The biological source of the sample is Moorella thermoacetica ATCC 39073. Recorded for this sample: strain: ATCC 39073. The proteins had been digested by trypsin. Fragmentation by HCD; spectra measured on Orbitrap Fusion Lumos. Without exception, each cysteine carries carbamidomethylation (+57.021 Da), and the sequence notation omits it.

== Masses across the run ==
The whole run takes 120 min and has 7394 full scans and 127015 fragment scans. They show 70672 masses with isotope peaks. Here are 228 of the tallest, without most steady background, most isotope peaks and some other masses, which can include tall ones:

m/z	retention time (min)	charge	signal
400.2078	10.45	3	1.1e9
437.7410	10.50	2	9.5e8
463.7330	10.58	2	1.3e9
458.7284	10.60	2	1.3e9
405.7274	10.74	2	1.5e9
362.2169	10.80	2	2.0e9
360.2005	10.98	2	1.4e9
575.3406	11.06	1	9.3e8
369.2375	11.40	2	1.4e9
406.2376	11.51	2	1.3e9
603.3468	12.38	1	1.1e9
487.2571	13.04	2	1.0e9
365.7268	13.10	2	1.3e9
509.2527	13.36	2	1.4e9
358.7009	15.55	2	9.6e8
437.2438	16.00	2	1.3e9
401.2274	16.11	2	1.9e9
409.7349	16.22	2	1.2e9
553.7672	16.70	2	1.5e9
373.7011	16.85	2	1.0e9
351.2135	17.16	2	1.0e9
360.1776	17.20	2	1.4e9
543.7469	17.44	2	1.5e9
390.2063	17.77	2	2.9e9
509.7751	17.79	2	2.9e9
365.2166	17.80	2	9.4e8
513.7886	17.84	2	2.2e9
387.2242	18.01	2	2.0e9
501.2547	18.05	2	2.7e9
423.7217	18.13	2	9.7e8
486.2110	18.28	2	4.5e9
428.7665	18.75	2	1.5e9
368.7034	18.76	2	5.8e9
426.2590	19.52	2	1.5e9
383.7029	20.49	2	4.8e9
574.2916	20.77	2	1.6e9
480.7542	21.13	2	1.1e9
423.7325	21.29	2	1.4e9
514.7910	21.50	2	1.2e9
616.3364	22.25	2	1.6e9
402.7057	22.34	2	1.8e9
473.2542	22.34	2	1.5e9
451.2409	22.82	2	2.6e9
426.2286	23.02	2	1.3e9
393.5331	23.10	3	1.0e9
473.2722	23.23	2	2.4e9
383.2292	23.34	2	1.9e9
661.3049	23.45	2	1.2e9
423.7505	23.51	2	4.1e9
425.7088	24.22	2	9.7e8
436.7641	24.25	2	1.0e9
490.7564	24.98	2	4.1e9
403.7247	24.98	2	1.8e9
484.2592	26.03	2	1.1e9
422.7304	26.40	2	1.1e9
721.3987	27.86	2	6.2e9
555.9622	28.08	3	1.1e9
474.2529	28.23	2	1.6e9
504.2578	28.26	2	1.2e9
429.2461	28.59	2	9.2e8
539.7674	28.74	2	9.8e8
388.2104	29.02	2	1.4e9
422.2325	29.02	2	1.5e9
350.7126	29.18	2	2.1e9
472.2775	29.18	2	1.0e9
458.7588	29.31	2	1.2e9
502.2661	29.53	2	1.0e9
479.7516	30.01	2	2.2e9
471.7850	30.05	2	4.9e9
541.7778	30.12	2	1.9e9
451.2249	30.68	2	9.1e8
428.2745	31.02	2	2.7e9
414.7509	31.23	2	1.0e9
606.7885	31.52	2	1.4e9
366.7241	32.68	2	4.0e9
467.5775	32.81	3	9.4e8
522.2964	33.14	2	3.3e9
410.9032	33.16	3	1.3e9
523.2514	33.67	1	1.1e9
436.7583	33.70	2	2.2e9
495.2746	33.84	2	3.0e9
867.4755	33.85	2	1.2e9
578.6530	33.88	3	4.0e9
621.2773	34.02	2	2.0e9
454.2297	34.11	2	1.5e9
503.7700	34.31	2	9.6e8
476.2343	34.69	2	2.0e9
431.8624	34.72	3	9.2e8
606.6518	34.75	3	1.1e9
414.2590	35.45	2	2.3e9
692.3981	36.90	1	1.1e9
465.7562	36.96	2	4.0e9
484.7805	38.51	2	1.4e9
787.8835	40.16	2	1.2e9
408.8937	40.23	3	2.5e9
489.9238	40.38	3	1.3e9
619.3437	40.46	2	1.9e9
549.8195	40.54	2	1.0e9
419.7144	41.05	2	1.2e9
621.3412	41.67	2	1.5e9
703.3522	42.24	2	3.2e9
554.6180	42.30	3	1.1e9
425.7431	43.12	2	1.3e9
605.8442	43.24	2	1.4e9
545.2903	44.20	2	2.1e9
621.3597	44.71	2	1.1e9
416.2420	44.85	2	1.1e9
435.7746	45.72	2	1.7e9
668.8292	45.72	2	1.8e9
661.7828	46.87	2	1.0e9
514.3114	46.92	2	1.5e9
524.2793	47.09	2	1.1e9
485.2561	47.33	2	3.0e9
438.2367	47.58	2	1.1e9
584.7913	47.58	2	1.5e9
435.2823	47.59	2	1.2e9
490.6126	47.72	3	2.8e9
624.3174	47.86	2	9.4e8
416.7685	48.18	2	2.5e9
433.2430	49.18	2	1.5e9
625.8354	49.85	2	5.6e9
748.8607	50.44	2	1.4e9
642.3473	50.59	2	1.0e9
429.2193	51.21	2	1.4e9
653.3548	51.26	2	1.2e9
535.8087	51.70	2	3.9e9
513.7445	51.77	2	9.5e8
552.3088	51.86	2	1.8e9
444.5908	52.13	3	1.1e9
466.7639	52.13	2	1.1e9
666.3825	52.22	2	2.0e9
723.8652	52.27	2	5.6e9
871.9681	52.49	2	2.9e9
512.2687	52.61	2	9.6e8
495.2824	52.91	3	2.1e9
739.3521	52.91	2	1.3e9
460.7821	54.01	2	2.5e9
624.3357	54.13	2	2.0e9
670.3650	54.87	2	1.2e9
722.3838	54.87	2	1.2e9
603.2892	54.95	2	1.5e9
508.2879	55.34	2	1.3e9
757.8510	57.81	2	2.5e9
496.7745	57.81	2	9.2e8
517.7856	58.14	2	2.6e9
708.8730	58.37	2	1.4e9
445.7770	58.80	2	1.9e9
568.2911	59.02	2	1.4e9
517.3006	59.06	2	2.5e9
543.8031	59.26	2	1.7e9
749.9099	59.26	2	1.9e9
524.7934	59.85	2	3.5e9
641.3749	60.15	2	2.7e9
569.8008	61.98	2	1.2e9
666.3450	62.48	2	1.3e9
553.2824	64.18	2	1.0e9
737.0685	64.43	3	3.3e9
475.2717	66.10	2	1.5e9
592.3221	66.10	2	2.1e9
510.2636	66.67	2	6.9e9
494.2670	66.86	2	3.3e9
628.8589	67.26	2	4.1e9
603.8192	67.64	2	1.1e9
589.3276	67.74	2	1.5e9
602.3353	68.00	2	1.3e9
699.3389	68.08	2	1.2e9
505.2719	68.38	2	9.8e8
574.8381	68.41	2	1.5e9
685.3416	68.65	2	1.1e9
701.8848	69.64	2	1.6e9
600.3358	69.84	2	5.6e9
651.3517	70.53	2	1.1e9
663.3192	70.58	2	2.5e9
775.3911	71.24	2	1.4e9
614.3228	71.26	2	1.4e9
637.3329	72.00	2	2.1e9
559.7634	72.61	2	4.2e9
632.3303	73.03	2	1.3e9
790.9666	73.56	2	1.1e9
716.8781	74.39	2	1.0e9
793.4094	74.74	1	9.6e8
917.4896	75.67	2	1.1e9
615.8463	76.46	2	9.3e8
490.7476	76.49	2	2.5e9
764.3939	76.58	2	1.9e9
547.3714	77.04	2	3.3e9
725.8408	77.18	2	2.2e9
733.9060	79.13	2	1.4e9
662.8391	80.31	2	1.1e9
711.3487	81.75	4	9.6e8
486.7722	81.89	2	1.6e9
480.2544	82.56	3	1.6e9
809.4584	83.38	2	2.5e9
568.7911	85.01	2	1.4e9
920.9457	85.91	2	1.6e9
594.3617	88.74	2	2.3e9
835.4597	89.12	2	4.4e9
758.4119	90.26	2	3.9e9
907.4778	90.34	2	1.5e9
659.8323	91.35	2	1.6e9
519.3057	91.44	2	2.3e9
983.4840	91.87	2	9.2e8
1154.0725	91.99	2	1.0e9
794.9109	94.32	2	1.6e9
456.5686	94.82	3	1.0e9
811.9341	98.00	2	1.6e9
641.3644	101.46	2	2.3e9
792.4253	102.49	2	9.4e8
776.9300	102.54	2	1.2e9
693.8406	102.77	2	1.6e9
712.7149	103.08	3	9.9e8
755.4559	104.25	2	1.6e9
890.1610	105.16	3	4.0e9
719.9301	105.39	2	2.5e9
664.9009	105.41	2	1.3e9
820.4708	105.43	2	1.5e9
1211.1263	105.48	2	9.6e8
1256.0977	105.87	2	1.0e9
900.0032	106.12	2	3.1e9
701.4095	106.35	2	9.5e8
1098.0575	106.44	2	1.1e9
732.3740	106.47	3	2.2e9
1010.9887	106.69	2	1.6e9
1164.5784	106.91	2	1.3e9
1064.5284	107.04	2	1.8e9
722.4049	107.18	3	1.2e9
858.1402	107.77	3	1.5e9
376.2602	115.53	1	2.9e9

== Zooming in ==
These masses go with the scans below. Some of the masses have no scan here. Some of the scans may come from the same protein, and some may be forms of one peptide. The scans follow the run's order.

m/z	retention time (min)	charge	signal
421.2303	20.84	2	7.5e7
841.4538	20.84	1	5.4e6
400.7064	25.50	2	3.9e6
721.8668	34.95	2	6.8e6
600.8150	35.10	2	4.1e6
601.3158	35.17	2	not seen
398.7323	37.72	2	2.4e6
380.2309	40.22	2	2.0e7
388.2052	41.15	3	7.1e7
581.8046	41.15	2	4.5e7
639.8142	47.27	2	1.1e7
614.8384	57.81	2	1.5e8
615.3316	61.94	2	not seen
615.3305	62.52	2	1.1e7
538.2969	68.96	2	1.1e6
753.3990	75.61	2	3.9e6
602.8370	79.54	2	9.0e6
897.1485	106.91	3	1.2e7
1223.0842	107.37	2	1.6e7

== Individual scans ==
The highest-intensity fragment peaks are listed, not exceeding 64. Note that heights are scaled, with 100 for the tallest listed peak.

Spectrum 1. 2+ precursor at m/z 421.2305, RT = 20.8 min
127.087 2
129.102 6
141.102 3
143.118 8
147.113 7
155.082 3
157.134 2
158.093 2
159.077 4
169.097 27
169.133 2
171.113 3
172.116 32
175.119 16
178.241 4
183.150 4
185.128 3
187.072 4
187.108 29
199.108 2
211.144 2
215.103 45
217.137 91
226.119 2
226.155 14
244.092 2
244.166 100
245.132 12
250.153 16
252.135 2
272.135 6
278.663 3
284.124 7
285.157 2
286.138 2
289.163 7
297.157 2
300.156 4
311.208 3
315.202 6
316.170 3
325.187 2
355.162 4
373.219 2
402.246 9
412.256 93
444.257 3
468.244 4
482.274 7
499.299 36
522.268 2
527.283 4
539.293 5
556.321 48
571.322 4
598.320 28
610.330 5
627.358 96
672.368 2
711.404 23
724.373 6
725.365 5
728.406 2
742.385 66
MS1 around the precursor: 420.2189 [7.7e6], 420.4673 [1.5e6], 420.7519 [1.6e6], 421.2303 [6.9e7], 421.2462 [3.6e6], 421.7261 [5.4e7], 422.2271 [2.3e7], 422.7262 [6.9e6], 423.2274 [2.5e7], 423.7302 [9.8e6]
Matches:
#1 VDAGPLNR 99%
Marked peaks: int GP-CO = 127.087 | int GP = 155.082 | y1-NH3 = 158.093 | int DA-CO = 159.077 | y1 = 175.119 | int PL-CO = 183.150 | int DA = 187.072 | a2 = 187.108 | int PL = 211.144 | b2 = 215.103 | int AGP = 226.119 | int DAG = 244.092 | y4(2+) = 250.153 | y2-NH3 = 272.135 | y5(2+) = 278.663 | b3 = 286.138 | y2 = 289.163 | int PLN = 325.187 | y3 = 402.246 | y4-NH3 = 482.274 | y4 = 499.299 | y5-NH3 = 539.293 | y5 = 556.321 | y6-NH3 = 610.330 | y6 = 627.358 | y7-H2O = 724.373 | y7-NH3 = 725.365 | y7 = 742.385
Likely also present: MLADPAPK/2 at m/z 421.73, with y1 = 147.113 | y2 = 244.166 | b2 = 245.132 | y3 = 315.202 | b3 = 316.170 | y4 = 412.256 | y5 = 527.283 | y6 = 598.320 | y7 = 711.404

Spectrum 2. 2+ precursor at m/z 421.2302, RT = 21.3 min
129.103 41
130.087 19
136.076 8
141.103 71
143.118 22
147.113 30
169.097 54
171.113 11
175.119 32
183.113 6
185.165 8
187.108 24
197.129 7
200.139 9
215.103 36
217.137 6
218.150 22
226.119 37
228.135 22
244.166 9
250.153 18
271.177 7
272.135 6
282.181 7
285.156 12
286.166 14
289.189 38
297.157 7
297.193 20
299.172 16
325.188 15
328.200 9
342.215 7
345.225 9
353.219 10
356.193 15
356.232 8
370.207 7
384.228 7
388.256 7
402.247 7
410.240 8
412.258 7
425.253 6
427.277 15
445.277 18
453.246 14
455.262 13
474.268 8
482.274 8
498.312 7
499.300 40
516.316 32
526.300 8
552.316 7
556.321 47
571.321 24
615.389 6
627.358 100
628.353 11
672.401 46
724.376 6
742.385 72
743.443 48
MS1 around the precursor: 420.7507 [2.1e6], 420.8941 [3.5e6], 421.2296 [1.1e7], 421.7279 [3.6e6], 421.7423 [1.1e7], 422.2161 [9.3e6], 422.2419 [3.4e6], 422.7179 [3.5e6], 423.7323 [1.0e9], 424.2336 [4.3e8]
The same precursor as scan 1 and at about the same time. Shared peaks include scan 1's b2, y1, y3, y4, y4(2+), y5, y6 and y7.
Matches:
#1 VDAGPLNR 99%
Marked peaks: y1 = 175.119 | a2 = 187.108 | b2 = 215.103 | int AGP = 226.119 | y4(2+) = 250.153 | y2-NH3 = 272.135 | int PLN = 325.188 | y3 = 402.247 | y4-NH3 = 482.274 | y4 = 499.300 | y5 = 556.321 | y6 = 627.358 | y7-H2O = 724.376 | y7 = 742.385

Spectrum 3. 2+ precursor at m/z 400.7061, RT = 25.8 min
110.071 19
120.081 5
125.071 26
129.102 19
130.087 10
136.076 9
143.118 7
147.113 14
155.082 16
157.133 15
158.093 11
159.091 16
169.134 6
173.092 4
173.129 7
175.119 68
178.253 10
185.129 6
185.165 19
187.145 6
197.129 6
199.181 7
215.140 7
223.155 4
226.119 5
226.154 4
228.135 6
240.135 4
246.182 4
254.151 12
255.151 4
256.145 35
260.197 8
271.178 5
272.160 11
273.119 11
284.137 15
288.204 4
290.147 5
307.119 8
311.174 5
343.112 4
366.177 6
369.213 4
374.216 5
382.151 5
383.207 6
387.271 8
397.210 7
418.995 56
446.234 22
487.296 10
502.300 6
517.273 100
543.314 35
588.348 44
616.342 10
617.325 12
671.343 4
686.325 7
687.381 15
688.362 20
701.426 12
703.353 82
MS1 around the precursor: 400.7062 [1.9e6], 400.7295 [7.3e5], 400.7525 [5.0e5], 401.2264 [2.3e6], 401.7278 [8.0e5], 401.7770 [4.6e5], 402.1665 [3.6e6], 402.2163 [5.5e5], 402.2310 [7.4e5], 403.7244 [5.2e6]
Matches:
#1 PWAGVDR 98%
Marked peaks: y1-NH3 = 158.093 | imm W = 159.091 | y1 = 175.119 | int AGV = 228.135 | a2 = 256.145 | y2-NH3 = 273.119 | b2 = 284.137 | y2 = 290.147 | y4 = 446.234 | y5 = 517.273 | y6-NH3 = 686.325 | y6 = 703.353

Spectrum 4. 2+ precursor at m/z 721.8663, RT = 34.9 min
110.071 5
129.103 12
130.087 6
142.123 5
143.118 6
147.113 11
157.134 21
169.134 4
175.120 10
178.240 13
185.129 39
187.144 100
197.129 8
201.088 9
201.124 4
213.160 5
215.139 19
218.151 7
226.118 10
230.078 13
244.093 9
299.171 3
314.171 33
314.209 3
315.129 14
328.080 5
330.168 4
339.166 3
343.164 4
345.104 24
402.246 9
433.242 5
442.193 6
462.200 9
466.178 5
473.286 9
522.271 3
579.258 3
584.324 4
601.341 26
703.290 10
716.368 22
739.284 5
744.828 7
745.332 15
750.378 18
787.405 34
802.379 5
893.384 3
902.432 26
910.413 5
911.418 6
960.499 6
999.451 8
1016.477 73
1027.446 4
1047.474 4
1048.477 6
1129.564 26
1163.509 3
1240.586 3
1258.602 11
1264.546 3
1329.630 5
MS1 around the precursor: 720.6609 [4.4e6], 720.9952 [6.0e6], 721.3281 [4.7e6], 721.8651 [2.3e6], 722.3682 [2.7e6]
Matches:
#1 LAEINDADQAGAVR 99%
Marked peaks: a2 = 157.134 | y1 = 175.120 | b2 = 185.129 | int AE = 201.088 | int ND = 230.078 | int DQ = 244.093 | int AGAV = 299.171 | b3 = 314.171 | int ADQ = 315.129 | int IND = 343.164 | y4 = 402.246 | y5 = 473.286 | y6 = 601.341 | y7 = 716.368 | y8 = 787.405 | y9 = 902.432 | y10-NH3 = 999.451 | y10 = 1016.477 | y11 = 1129.564 | y12-H2O = 1240.586 | y12 = 1258.602 | y13 = 1329.630
Likely also present: TIDNDLPQTDHCPGYGSAAK/3 at m/z 720.66, with y1 = 147.113 | b2 = 215.139 | y2 = 218.151 | b3 = 330.168 | y5 = 433.242 | y8 = 750.378 | y9 = 910.413 | y10 = 1047.474

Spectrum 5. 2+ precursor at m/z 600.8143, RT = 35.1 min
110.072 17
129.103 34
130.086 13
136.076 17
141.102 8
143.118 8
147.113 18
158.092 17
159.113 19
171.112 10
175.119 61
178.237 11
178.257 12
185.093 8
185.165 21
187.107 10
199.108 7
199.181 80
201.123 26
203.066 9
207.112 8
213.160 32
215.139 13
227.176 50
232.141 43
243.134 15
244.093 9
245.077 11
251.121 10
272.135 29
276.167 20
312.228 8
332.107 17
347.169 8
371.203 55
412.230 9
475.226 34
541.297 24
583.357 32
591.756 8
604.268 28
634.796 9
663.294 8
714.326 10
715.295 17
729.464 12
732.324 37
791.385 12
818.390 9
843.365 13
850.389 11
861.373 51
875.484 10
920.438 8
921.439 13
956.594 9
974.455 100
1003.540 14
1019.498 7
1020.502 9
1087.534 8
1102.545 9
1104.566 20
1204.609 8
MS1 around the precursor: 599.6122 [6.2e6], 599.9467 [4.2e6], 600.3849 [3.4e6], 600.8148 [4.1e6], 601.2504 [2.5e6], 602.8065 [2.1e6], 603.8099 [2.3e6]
Matches:
#1 LILEQEGADGR 99%
Marked peaks: y1-NH3 = 158.092 | y1 = 175.119 | a2 = 199.181 | int LE-CO = 215.139 | b2 = 227.176 | y2 = 232.141 | int LE = 243.134 | int GAD = 244.093 | y3 = 347.169 | y5 = 475.226 | y6 = 604.268 | y7-NH3 = 715.295 | y7 = 732.324 | y8-H2O = 843.365 | y8 = 861.373 | y9 = 974.455 | y10 = 1087.534
Likely also present: VSDEVTM(+15.99)VEKEEETR/3 at m/z 599.61, with b2 = 187.107 | y2 = 276.167 | y5 = 663.294 | y6 = 791.385 | y7 = 920.438 | y8 = 1019.498

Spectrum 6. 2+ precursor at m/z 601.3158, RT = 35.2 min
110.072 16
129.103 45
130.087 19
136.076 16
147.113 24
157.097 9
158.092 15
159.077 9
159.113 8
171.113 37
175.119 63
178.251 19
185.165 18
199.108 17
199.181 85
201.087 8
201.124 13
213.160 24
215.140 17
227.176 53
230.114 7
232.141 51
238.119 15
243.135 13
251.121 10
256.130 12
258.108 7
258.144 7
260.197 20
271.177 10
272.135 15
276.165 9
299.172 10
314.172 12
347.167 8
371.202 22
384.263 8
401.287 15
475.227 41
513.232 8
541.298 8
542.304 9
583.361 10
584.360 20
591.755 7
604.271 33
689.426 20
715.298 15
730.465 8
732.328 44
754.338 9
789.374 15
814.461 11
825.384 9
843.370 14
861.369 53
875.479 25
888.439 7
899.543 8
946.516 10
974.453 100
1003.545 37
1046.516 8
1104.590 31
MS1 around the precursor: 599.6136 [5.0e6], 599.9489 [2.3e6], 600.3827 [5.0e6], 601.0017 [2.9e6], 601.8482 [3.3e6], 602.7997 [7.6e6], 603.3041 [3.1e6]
Matches:
#1 LILEQEGADGR at M+1 99%
Marked peaks: y1-NH3 = 158.092 | y1 = 175.119 | a2 = 199.181 | int LE-CO = 215.140 | b2 = 227.176 | int EQ-CO = 230.114 | y2 = 232.141 | y5(2+) = 238.119 | int LE = 243.135 | int EQ = 258.108 | y3 = 347.167 | y5 = 475.227 | y6 = 604.271 | y7-NH3 = 715.298 | y7 = 732.328 | y8 = 861.369 | y9 = 974.453

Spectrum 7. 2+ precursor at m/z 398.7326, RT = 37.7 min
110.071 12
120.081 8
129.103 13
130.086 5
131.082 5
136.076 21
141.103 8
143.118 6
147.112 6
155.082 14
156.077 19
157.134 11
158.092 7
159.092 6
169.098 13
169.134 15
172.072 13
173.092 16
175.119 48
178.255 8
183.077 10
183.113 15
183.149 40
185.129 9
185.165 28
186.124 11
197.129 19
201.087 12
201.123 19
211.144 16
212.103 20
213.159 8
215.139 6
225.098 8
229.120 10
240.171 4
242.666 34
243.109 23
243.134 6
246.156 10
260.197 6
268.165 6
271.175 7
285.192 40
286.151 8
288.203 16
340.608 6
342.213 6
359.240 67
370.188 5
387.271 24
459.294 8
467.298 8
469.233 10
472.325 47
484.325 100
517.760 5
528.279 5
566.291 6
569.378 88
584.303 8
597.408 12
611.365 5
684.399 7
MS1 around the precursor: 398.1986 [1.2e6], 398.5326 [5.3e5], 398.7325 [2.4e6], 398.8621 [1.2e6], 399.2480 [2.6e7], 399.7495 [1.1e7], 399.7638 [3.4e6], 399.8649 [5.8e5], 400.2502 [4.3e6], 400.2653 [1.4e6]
Matches: no reliable match

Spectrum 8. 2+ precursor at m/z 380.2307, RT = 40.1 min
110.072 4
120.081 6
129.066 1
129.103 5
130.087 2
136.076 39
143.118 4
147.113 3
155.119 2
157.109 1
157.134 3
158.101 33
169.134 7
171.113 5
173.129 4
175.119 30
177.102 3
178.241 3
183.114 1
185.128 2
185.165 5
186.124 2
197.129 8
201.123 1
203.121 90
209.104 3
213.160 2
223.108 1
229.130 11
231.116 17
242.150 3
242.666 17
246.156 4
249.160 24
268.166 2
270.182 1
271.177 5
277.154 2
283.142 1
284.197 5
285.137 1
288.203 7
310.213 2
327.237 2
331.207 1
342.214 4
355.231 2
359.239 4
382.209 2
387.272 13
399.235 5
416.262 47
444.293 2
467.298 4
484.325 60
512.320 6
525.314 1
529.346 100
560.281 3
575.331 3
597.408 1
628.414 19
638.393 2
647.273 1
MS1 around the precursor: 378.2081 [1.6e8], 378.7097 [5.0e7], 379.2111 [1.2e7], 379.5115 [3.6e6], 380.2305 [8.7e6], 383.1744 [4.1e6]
Matches:
#1 MVGLLAR 45%
#2 MVLGLAR 35%
These differ by one swap of neighbours.
Marked peaks, taking the likeliest candidate: int GL-CO = 143.118 | y1-H2O = 157.109 | int LA-CO = 157.134 | int GL = 171.113 | y1 = 175.119 | int LA = 185.128 | a2 = 203.121 | y2-NH3 = 229.130 | b2 = 231.116 | y2 = 246.156 | int VGL = 270.182 | int GLL = 284.197 | y3-NH3 = 342.214 | int GLLA = 355.231 | y3 = 359.239 | y5-NH3 = 512.320 | y5 = 529.346 | y6 = 628.414

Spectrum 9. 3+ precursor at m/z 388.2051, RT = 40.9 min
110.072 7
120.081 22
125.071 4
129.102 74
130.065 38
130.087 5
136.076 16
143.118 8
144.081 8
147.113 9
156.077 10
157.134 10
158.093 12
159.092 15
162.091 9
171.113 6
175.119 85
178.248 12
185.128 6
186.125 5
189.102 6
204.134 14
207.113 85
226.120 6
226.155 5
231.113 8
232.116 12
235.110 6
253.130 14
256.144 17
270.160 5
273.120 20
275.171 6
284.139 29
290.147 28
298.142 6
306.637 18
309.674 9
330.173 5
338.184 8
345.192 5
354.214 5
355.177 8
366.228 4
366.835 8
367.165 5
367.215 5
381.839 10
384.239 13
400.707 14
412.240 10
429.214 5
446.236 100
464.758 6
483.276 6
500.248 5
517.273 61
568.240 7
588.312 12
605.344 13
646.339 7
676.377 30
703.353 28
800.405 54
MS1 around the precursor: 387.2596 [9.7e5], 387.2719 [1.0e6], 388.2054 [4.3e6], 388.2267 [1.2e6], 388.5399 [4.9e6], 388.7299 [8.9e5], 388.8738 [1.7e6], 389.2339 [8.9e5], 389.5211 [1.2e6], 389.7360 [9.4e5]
Compared with scan 3, this peptide measures about 362.20 Da heavier. Recurring here: that scan's y1, y2, y4, y5 and y6. Moved by the same mass: that scan's b2 to 646.339 (b5 here).
Matches:
#1 SFKPWAGVDR 99%
Marked peaks: imm F = 120.081 | y1-NH3 = 158.093 | imm W = 159.092 | y1 = 175.119 | a2 = 207.113 | int KP = 226.155 | b2 = 235.110 | int PW-CO = 256.144 | y2-NH3 = 273.120 | int PW = 284.139 | y2 = 290.147 | b3-H2O = 345.192 | int PWA = 355.177 | y7(2+) = 400.707 | y4-NH3 = 429.214 | y4 = 446.236 | y8(2+) = 464.758 | int KPWA = 483.276 | y5-NH3 = 500.248 | y5 = 517.273 | b5 = 646.339 | y6 = 703.353 | y7 = 800.405

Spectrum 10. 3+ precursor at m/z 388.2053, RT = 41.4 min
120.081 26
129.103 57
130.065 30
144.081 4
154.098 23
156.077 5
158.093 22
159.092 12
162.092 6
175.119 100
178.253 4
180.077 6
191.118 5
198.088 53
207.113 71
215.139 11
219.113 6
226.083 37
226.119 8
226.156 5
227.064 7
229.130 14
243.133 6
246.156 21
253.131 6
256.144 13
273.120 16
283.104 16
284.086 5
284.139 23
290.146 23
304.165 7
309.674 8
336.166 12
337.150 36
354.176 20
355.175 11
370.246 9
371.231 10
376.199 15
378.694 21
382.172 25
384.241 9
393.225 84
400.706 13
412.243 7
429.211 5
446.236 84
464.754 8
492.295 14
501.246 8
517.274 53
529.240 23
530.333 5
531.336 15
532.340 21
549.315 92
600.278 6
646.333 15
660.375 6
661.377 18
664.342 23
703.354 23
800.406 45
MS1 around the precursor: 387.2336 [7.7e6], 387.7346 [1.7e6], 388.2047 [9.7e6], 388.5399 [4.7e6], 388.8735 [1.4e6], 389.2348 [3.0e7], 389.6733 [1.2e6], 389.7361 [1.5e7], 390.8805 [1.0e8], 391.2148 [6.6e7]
The same precursor as scan 9 and at about the same time. The peaks in common include scan 9's y1, y2, y4, y5, y6, y7, y7(2+) and y8(2+).
Matches:
#1 SFKPWAGVDR 99%
Marked peaks: imm F = 120.081 | y1-NH3 = 158.093 | imm W = 159.092 | y1 = 175.119 | a2 = 207.113 | y2-NH3 = 273.120 | y2 = 290.146 | int PWA = 355.175 | b7-H2O(2+) = 378.694 | y7(2+) = 400.706 | y4-NH3 = 429.211 | y4 = 446.236 | y8(2+) = 464.754 | y5 = 517.274 | b5 = 646.333 | y6 = 703.354 | y7 = 800.406

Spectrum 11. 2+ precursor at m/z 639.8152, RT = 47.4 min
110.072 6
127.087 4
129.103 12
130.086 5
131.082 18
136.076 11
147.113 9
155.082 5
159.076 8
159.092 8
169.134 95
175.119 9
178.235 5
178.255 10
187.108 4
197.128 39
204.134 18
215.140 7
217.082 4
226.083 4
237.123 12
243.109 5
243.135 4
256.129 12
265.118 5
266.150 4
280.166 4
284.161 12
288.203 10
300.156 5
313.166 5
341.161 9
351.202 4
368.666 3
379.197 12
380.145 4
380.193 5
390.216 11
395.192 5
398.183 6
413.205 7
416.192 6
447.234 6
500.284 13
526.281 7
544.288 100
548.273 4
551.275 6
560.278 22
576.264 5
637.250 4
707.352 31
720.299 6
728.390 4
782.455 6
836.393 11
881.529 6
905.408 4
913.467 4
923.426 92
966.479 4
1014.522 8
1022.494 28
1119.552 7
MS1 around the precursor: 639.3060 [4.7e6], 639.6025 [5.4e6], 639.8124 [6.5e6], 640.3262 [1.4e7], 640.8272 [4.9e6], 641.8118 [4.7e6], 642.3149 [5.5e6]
Matches:
#1 TYTGQLDPDLR 90%
Marked peaks: imm Y = 136.076 | y1 = 175.119 | a2 = 237.123 | b2 = 265.118 | y2 = 288.203 | y4 = 500.284 | y6 = 728.390 | y8 = 913.467 | y9 = 1014.522

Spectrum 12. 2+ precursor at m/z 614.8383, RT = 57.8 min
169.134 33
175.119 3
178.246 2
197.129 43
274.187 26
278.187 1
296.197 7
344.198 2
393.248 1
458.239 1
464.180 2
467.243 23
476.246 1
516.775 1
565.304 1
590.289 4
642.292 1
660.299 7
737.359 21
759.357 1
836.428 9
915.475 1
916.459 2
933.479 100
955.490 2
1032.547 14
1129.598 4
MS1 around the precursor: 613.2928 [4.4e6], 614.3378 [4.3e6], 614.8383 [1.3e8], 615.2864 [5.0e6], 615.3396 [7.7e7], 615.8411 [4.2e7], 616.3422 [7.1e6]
Matches:
#1 VPVPVFNSDVR 99%
Marked peaks: a2 = 169.134 | y1 = 175.119 | b2 = 197.129 | y2 = 274.187 | b3-H2O = 278.187 | b3 = 296.197 | int PVF = 344.198 | b4 = 393.248 | y4-H2O = 458.239 | int FNSD = 464.180 | y8(2+) = 467.243 | y4 = 476.246 | y9(2+) = 516.775 | y10(2+) = 565.304 | y5 = 590.289 | int PVFNSD = 660.299 | y6 = 737.359 | y7 = 836.428 | y8-H2O = 915.475 | y8-NH3 = 916.459 | y8 = 933.479 | b9 = 955.490 | y9 = 1032.547 | y10 = 1129.598

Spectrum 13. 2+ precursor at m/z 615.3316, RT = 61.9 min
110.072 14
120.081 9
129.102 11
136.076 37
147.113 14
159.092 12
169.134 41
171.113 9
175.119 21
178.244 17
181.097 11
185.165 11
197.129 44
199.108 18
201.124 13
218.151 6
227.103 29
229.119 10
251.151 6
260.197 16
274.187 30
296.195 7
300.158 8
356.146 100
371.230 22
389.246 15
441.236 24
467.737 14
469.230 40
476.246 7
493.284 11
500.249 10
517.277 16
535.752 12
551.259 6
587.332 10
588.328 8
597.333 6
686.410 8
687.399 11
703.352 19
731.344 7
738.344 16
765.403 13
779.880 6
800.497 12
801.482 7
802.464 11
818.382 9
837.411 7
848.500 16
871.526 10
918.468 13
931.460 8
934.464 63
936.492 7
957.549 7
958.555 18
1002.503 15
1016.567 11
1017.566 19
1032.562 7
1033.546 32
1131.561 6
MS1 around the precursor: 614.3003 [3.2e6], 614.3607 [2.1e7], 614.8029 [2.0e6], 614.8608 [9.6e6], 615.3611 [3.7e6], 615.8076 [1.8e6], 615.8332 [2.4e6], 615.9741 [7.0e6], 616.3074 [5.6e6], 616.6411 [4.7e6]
Against scan 12, this peptide measures about 0.99 Da heavier. The peaks in common include that scan's b2, b3, y1, y2 and y4. Shifted by that mass, divided by the ion's charge: that scan's y6 to 738.344, y7 to 837.411, y8 to 934.464, y8(2+) to 467.737, y9 to 1033.546.
Matches:
#1 VPVPVFN(+0.98)SDVR 95%
Marked peaks: imm F = 120.081 | a2 = 169.134 | y1 = 175.119 | b2 = 197.129 | y2 = 274.187 | b3 = 296.195 | y8(2+) = 467.737 | y4 = 476.246 | y9(2+) = 517.277 | y6 = 738.344 | y7 = 837.411 | y8 = 934.464 | y9 = 1033.546

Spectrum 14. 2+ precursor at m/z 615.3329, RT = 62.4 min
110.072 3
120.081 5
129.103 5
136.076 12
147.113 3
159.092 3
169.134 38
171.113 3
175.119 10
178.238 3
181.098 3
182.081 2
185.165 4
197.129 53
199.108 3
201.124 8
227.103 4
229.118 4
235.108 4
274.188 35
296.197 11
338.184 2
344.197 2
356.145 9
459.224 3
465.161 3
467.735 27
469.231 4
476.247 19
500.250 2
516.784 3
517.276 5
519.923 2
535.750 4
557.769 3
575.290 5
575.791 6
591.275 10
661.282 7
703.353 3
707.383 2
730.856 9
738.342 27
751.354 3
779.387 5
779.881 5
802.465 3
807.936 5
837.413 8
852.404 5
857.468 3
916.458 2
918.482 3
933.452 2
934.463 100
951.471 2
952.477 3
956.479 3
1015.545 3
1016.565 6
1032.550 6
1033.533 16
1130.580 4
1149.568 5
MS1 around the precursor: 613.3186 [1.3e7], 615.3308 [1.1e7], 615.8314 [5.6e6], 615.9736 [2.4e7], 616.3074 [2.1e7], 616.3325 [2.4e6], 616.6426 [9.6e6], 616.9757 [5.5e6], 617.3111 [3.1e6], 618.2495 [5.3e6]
Same precursor as scan 13 and at about the same time. Recurring here: scan 13's y1, y2, y4, y6, y7, y8, y8(2+) and y9.
Matches:
#1 VPVPVFN(+0.98)SDVR 99%
Marked peaks: imm F = 120.081 | a2 = 169.134 | y1 = 175.119 | b2 = 197.129 | y2 = 274.188 | b3 = 296.197 | int PVF = 344.197 | y4-NH3 = 459.224 | int FN(+0.98)SD = 465.161 | y8(2+) = 467.735 | y4 = 476.247 | y5 = 591.275 | int PVFN(+0.98)SD = 661.282 | y6 = 738.342 | y7 = 837.413 | y8-H2O = 916.458 | y8 = 934.463 | b9 = 956.479 | y9 = 1033.533 | y10 = 1130.580

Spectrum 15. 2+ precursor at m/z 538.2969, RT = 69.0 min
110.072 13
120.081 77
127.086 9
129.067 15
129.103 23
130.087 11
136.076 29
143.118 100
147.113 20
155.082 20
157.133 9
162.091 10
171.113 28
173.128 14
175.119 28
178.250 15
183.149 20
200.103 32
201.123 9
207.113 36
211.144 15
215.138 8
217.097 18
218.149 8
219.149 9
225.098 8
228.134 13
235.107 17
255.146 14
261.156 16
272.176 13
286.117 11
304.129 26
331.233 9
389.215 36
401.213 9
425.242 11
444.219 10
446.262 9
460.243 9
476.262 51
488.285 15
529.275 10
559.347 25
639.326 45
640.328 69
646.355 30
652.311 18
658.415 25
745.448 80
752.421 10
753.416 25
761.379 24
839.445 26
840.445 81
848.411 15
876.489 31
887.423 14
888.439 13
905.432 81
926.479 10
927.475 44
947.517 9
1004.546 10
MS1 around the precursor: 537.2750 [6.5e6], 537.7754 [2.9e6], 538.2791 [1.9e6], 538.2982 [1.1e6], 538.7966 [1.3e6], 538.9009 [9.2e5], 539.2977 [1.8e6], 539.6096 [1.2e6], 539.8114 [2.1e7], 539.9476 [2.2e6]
Matches:
#1 AGAMSVLDLAK 99%
Marked peaks: b2 = 129.067 | y1-H2O = 129.103 | y1-NH3 = 130.087 | y1 = 147.113 | b3 = 200.103 | y2-NH3 = 201.123 | y2 = 218.149 | y3 = 331.233 | y4 = 446.262 | y5 = 559.347 | y6 = 658.415 | y7 = 745.448 | y8 = 876.489 | y9 = 947.517 | y10 = 1004.546

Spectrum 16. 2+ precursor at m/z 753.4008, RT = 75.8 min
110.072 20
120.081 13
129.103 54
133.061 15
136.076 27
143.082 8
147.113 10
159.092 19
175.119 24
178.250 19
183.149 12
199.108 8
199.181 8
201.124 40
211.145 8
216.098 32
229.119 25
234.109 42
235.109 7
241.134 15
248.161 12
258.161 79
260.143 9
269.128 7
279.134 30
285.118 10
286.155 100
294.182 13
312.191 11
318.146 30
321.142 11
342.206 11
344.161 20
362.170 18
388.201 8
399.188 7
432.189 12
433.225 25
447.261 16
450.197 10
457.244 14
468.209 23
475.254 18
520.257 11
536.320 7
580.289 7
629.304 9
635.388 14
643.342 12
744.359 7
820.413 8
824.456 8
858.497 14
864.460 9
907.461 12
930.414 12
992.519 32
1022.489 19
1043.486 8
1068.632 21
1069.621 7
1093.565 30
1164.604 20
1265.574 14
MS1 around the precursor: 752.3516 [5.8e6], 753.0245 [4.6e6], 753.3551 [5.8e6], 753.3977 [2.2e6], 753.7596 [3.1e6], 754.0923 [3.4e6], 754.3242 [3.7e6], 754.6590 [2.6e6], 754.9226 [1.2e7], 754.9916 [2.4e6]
Matches:
#1 DILATGANDVYVVR 99%
Marked peaks: imm Y = 136.076 | y1 = 175.119 | a2 = 201.124 | b2 = 229.119 | b3 = 342.206 | y4 = 536.320 | y5 = 635.388 | y7 = 864.460 | y9 = 992.519 | y10 = 1093.565 | y11 = 1164.604

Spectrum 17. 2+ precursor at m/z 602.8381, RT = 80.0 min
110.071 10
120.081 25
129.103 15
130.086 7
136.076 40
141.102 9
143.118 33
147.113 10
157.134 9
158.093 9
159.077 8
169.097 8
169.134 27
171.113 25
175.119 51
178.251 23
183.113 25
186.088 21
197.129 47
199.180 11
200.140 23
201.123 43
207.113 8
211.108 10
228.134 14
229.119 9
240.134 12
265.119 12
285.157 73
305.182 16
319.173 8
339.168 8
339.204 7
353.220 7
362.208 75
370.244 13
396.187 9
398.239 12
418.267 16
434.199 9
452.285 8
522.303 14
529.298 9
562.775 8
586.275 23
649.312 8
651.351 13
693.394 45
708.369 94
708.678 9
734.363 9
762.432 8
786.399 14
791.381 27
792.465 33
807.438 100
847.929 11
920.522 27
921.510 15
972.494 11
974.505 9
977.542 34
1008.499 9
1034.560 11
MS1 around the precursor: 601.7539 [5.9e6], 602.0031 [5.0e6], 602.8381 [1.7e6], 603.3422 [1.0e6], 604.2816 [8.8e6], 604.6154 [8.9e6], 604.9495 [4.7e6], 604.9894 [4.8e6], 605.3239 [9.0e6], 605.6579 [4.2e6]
Matches:
#1 GLNIVGELYAR 99%
Marked peaks: imm Y = 136.076 | a2 = 143.118 | y1-NH3 = 158.093 | b2 = 171.113 | y1 = 175.119 | b3 = 285.157 | a4 = 370.244 | b4 = 398.239 | y4 = 522.303 | y5 = 651.351 | y6 = 708.369 | y7 = 807.438 | y8 = 920.522 | y9 = 1034.560

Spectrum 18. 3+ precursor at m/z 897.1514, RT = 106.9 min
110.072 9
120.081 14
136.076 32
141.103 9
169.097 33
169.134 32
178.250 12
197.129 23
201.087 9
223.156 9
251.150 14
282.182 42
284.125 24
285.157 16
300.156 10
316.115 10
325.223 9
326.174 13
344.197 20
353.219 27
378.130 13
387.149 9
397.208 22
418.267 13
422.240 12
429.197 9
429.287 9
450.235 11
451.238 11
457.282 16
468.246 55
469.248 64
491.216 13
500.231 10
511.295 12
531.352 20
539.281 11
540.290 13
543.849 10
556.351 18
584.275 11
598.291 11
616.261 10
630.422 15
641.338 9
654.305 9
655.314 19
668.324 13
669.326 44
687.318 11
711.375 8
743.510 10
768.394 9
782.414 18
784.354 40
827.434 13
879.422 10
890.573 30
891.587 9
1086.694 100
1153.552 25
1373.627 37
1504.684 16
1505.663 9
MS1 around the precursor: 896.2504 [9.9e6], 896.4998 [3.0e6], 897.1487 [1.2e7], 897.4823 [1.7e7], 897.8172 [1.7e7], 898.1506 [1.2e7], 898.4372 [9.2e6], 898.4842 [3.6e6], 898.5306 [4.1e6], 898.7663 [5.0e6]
Matches:
#1 NGLVIHSSTEDYGMVPVFIVLGTLK 90%
Marked peaks: imm H = 110.072 | imm F = 120.081 | imm Y = 136.076 | b3 = 285.157 | int PVF = 344.197 | y4 = 418.267 | int PVFI = 457.282 | y5 = 531.352 | y10(2+) = 543.849 | int PVFIV = 556.351 | y6 = 630.422 | b13(2+) = 687.318 | y7 = 743.510 | y8 = 890.573 | y10 = 1086.694 | b11 = 1153.552 | b13 = 1373.627 | b14 = 1504.684

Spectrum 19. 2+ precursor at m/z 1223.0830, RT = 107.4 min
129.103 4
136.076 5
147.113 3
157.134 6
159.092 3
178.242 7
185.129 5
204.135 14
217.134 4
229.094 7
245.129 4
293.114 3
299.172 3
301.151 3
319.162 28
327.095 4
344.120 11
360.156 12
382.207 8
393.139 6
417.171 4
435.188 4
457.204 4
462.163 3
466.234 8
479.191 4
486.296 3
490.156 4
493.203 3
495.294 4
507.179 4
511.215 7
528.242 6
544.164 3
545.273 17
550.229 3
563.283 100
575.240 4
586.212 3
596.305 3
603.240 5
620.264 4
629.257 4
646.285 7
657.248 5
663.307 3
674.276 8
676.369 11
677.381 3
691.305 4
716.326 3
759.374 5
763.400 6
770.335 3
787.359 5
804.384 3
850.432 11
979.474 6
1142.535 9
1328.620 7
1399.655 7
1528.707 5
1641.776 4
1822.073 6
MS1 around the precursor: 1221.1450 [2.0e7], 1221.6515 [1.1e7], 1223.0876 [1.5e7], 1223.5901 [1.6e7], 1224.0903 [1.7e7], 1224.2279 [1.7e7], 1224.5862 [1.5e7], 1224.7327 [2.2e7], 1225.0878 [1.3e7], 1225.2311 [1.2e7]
Matches:
#1 ALNNDYLLEAWYESSLPFDGK 99%
Marked peaks: y1-H2O = 129.103 | imm Y = 136.076 | y1 = 147.113 | a2 = 157.134 | imm W = 159.092 | b2 = 185.129 | y2 = 204.135 | int PF-CO = 217.134 | int NN = 229.094 | int PF = 245.129 | int YE = 293.114 | b3 = 299.172 | y3-H2O = 301.151 | y3 = 319.162 | int NND = 344.120 | int PFD = 360.156 | int NDY = 393.139 | int LNND = 457.204 | y4 = 466.234 | int WYE = 479.191 | b5-NH3 = 511.215 | b5 = 528.242 | y5-H2O = 545.273 | int EAWY = 550.229 | y5 = 563.283 | a6 = 663.307 | b6-NH3 = 674.276 | y6 = 676.369 | b6 = 691.305 | y7 = 763.400 | b7-NH3 = 787.359 | b7 = 804.384 | y8 = 850.432 | y9 = 979.474 | y10 = 1142.535 | y11 = 1328.620 | y12 = 1399.655 | y13 = 1528.707 | y14 = 1641.776

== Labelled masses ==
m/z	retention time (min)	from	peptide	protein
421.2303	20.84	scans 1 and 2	VDAGPLNR	CRISPR-associated autoregulator, Cst2 family (Q2RHQ7)
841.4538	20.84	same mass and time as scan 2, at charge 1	VDAGPLNR	CRISPR-associated autoregulator, Cst2 family (Q2RHQ7)
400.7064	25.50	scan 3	PWAGVDR	CRISPR-associated autoregulator, Cst2 family (Q2RHQ7)
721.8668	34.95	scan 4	LAEINDADQAGAVR	rimM
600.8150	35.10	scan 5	LILEQEGADGR	rimM
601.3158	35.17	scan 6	LILEQEGADGR at M+1	rimM
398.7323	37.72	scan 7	unassigned	-
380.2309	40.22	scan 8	MVGLLAR (only a guess)	Methionine synthase (A0A1J5NNR8), if the peptide is right
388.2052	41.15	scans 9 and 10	SFKPWAGVDR	CRISPR-associated autoregulator, Cst2 family (Q2RHQ7)
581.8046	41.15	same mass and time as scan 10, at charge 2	SFKPWAGVDR	CRISPR-associated autoregulator, Cst2 family (Q2RHQ7)
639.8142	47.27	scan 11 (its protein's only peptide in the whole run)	TYTGQLDPDLR	Ferredoxin hydrogenase (Q2RHA6) (rests on one peptide)
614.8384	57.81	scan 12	VPVPVFNSDVR	CRISPR-associated autoregulator, Cst2 family (Q2RHQ7)
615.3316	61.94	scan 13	VPVPVFN(+0.98)SDVR	CRISPR-associated autoregulator, Cst2 family (Q2RHQ7)
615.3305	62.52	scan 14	VPVPVFN(+0.98)SDVR	CRISPR-associated autoregulator, Cst2 family (Q2RHQ7)
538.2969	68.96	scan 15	AGAMSVLDLAK	TrbC/VIRB2 family protein (Q2RLP9)
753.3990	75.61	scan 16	DILATGANDVYVVR	rimM
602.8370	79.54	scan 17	GLNIVGELYAR	Methionine synthase (A0A1J5NNR8)
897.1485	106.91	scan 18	NGLVIHSSTEDYGMVPVFIVLGTLK	CRISPR-associated autoregulator, Cst2 family (Q2RHQ7)
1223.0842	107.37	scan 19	ALNNDYLLEAWYESSLPFDGK	CRISPR-associated autoregulator, Cst2 family (Q2RHQ7)

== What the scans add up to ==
- Scans 1, 2, 3, 9, 10, 12, 13, 14, 18 and 19: 6 peptides of CRISPR-associated autoregulator, Cst2 family (Moth_1731, Q2RHQ7). These scans cover residues 260-295, 301-329 and 338-347 of its 353 residues.
- Scans 4, 5, 6 and 16: 3 peptides of Ribosome maturation factor RimM (rimM, Q2RJV5). These scans cover residues 39-49, 72-85 and 127-140 of its 176 residues.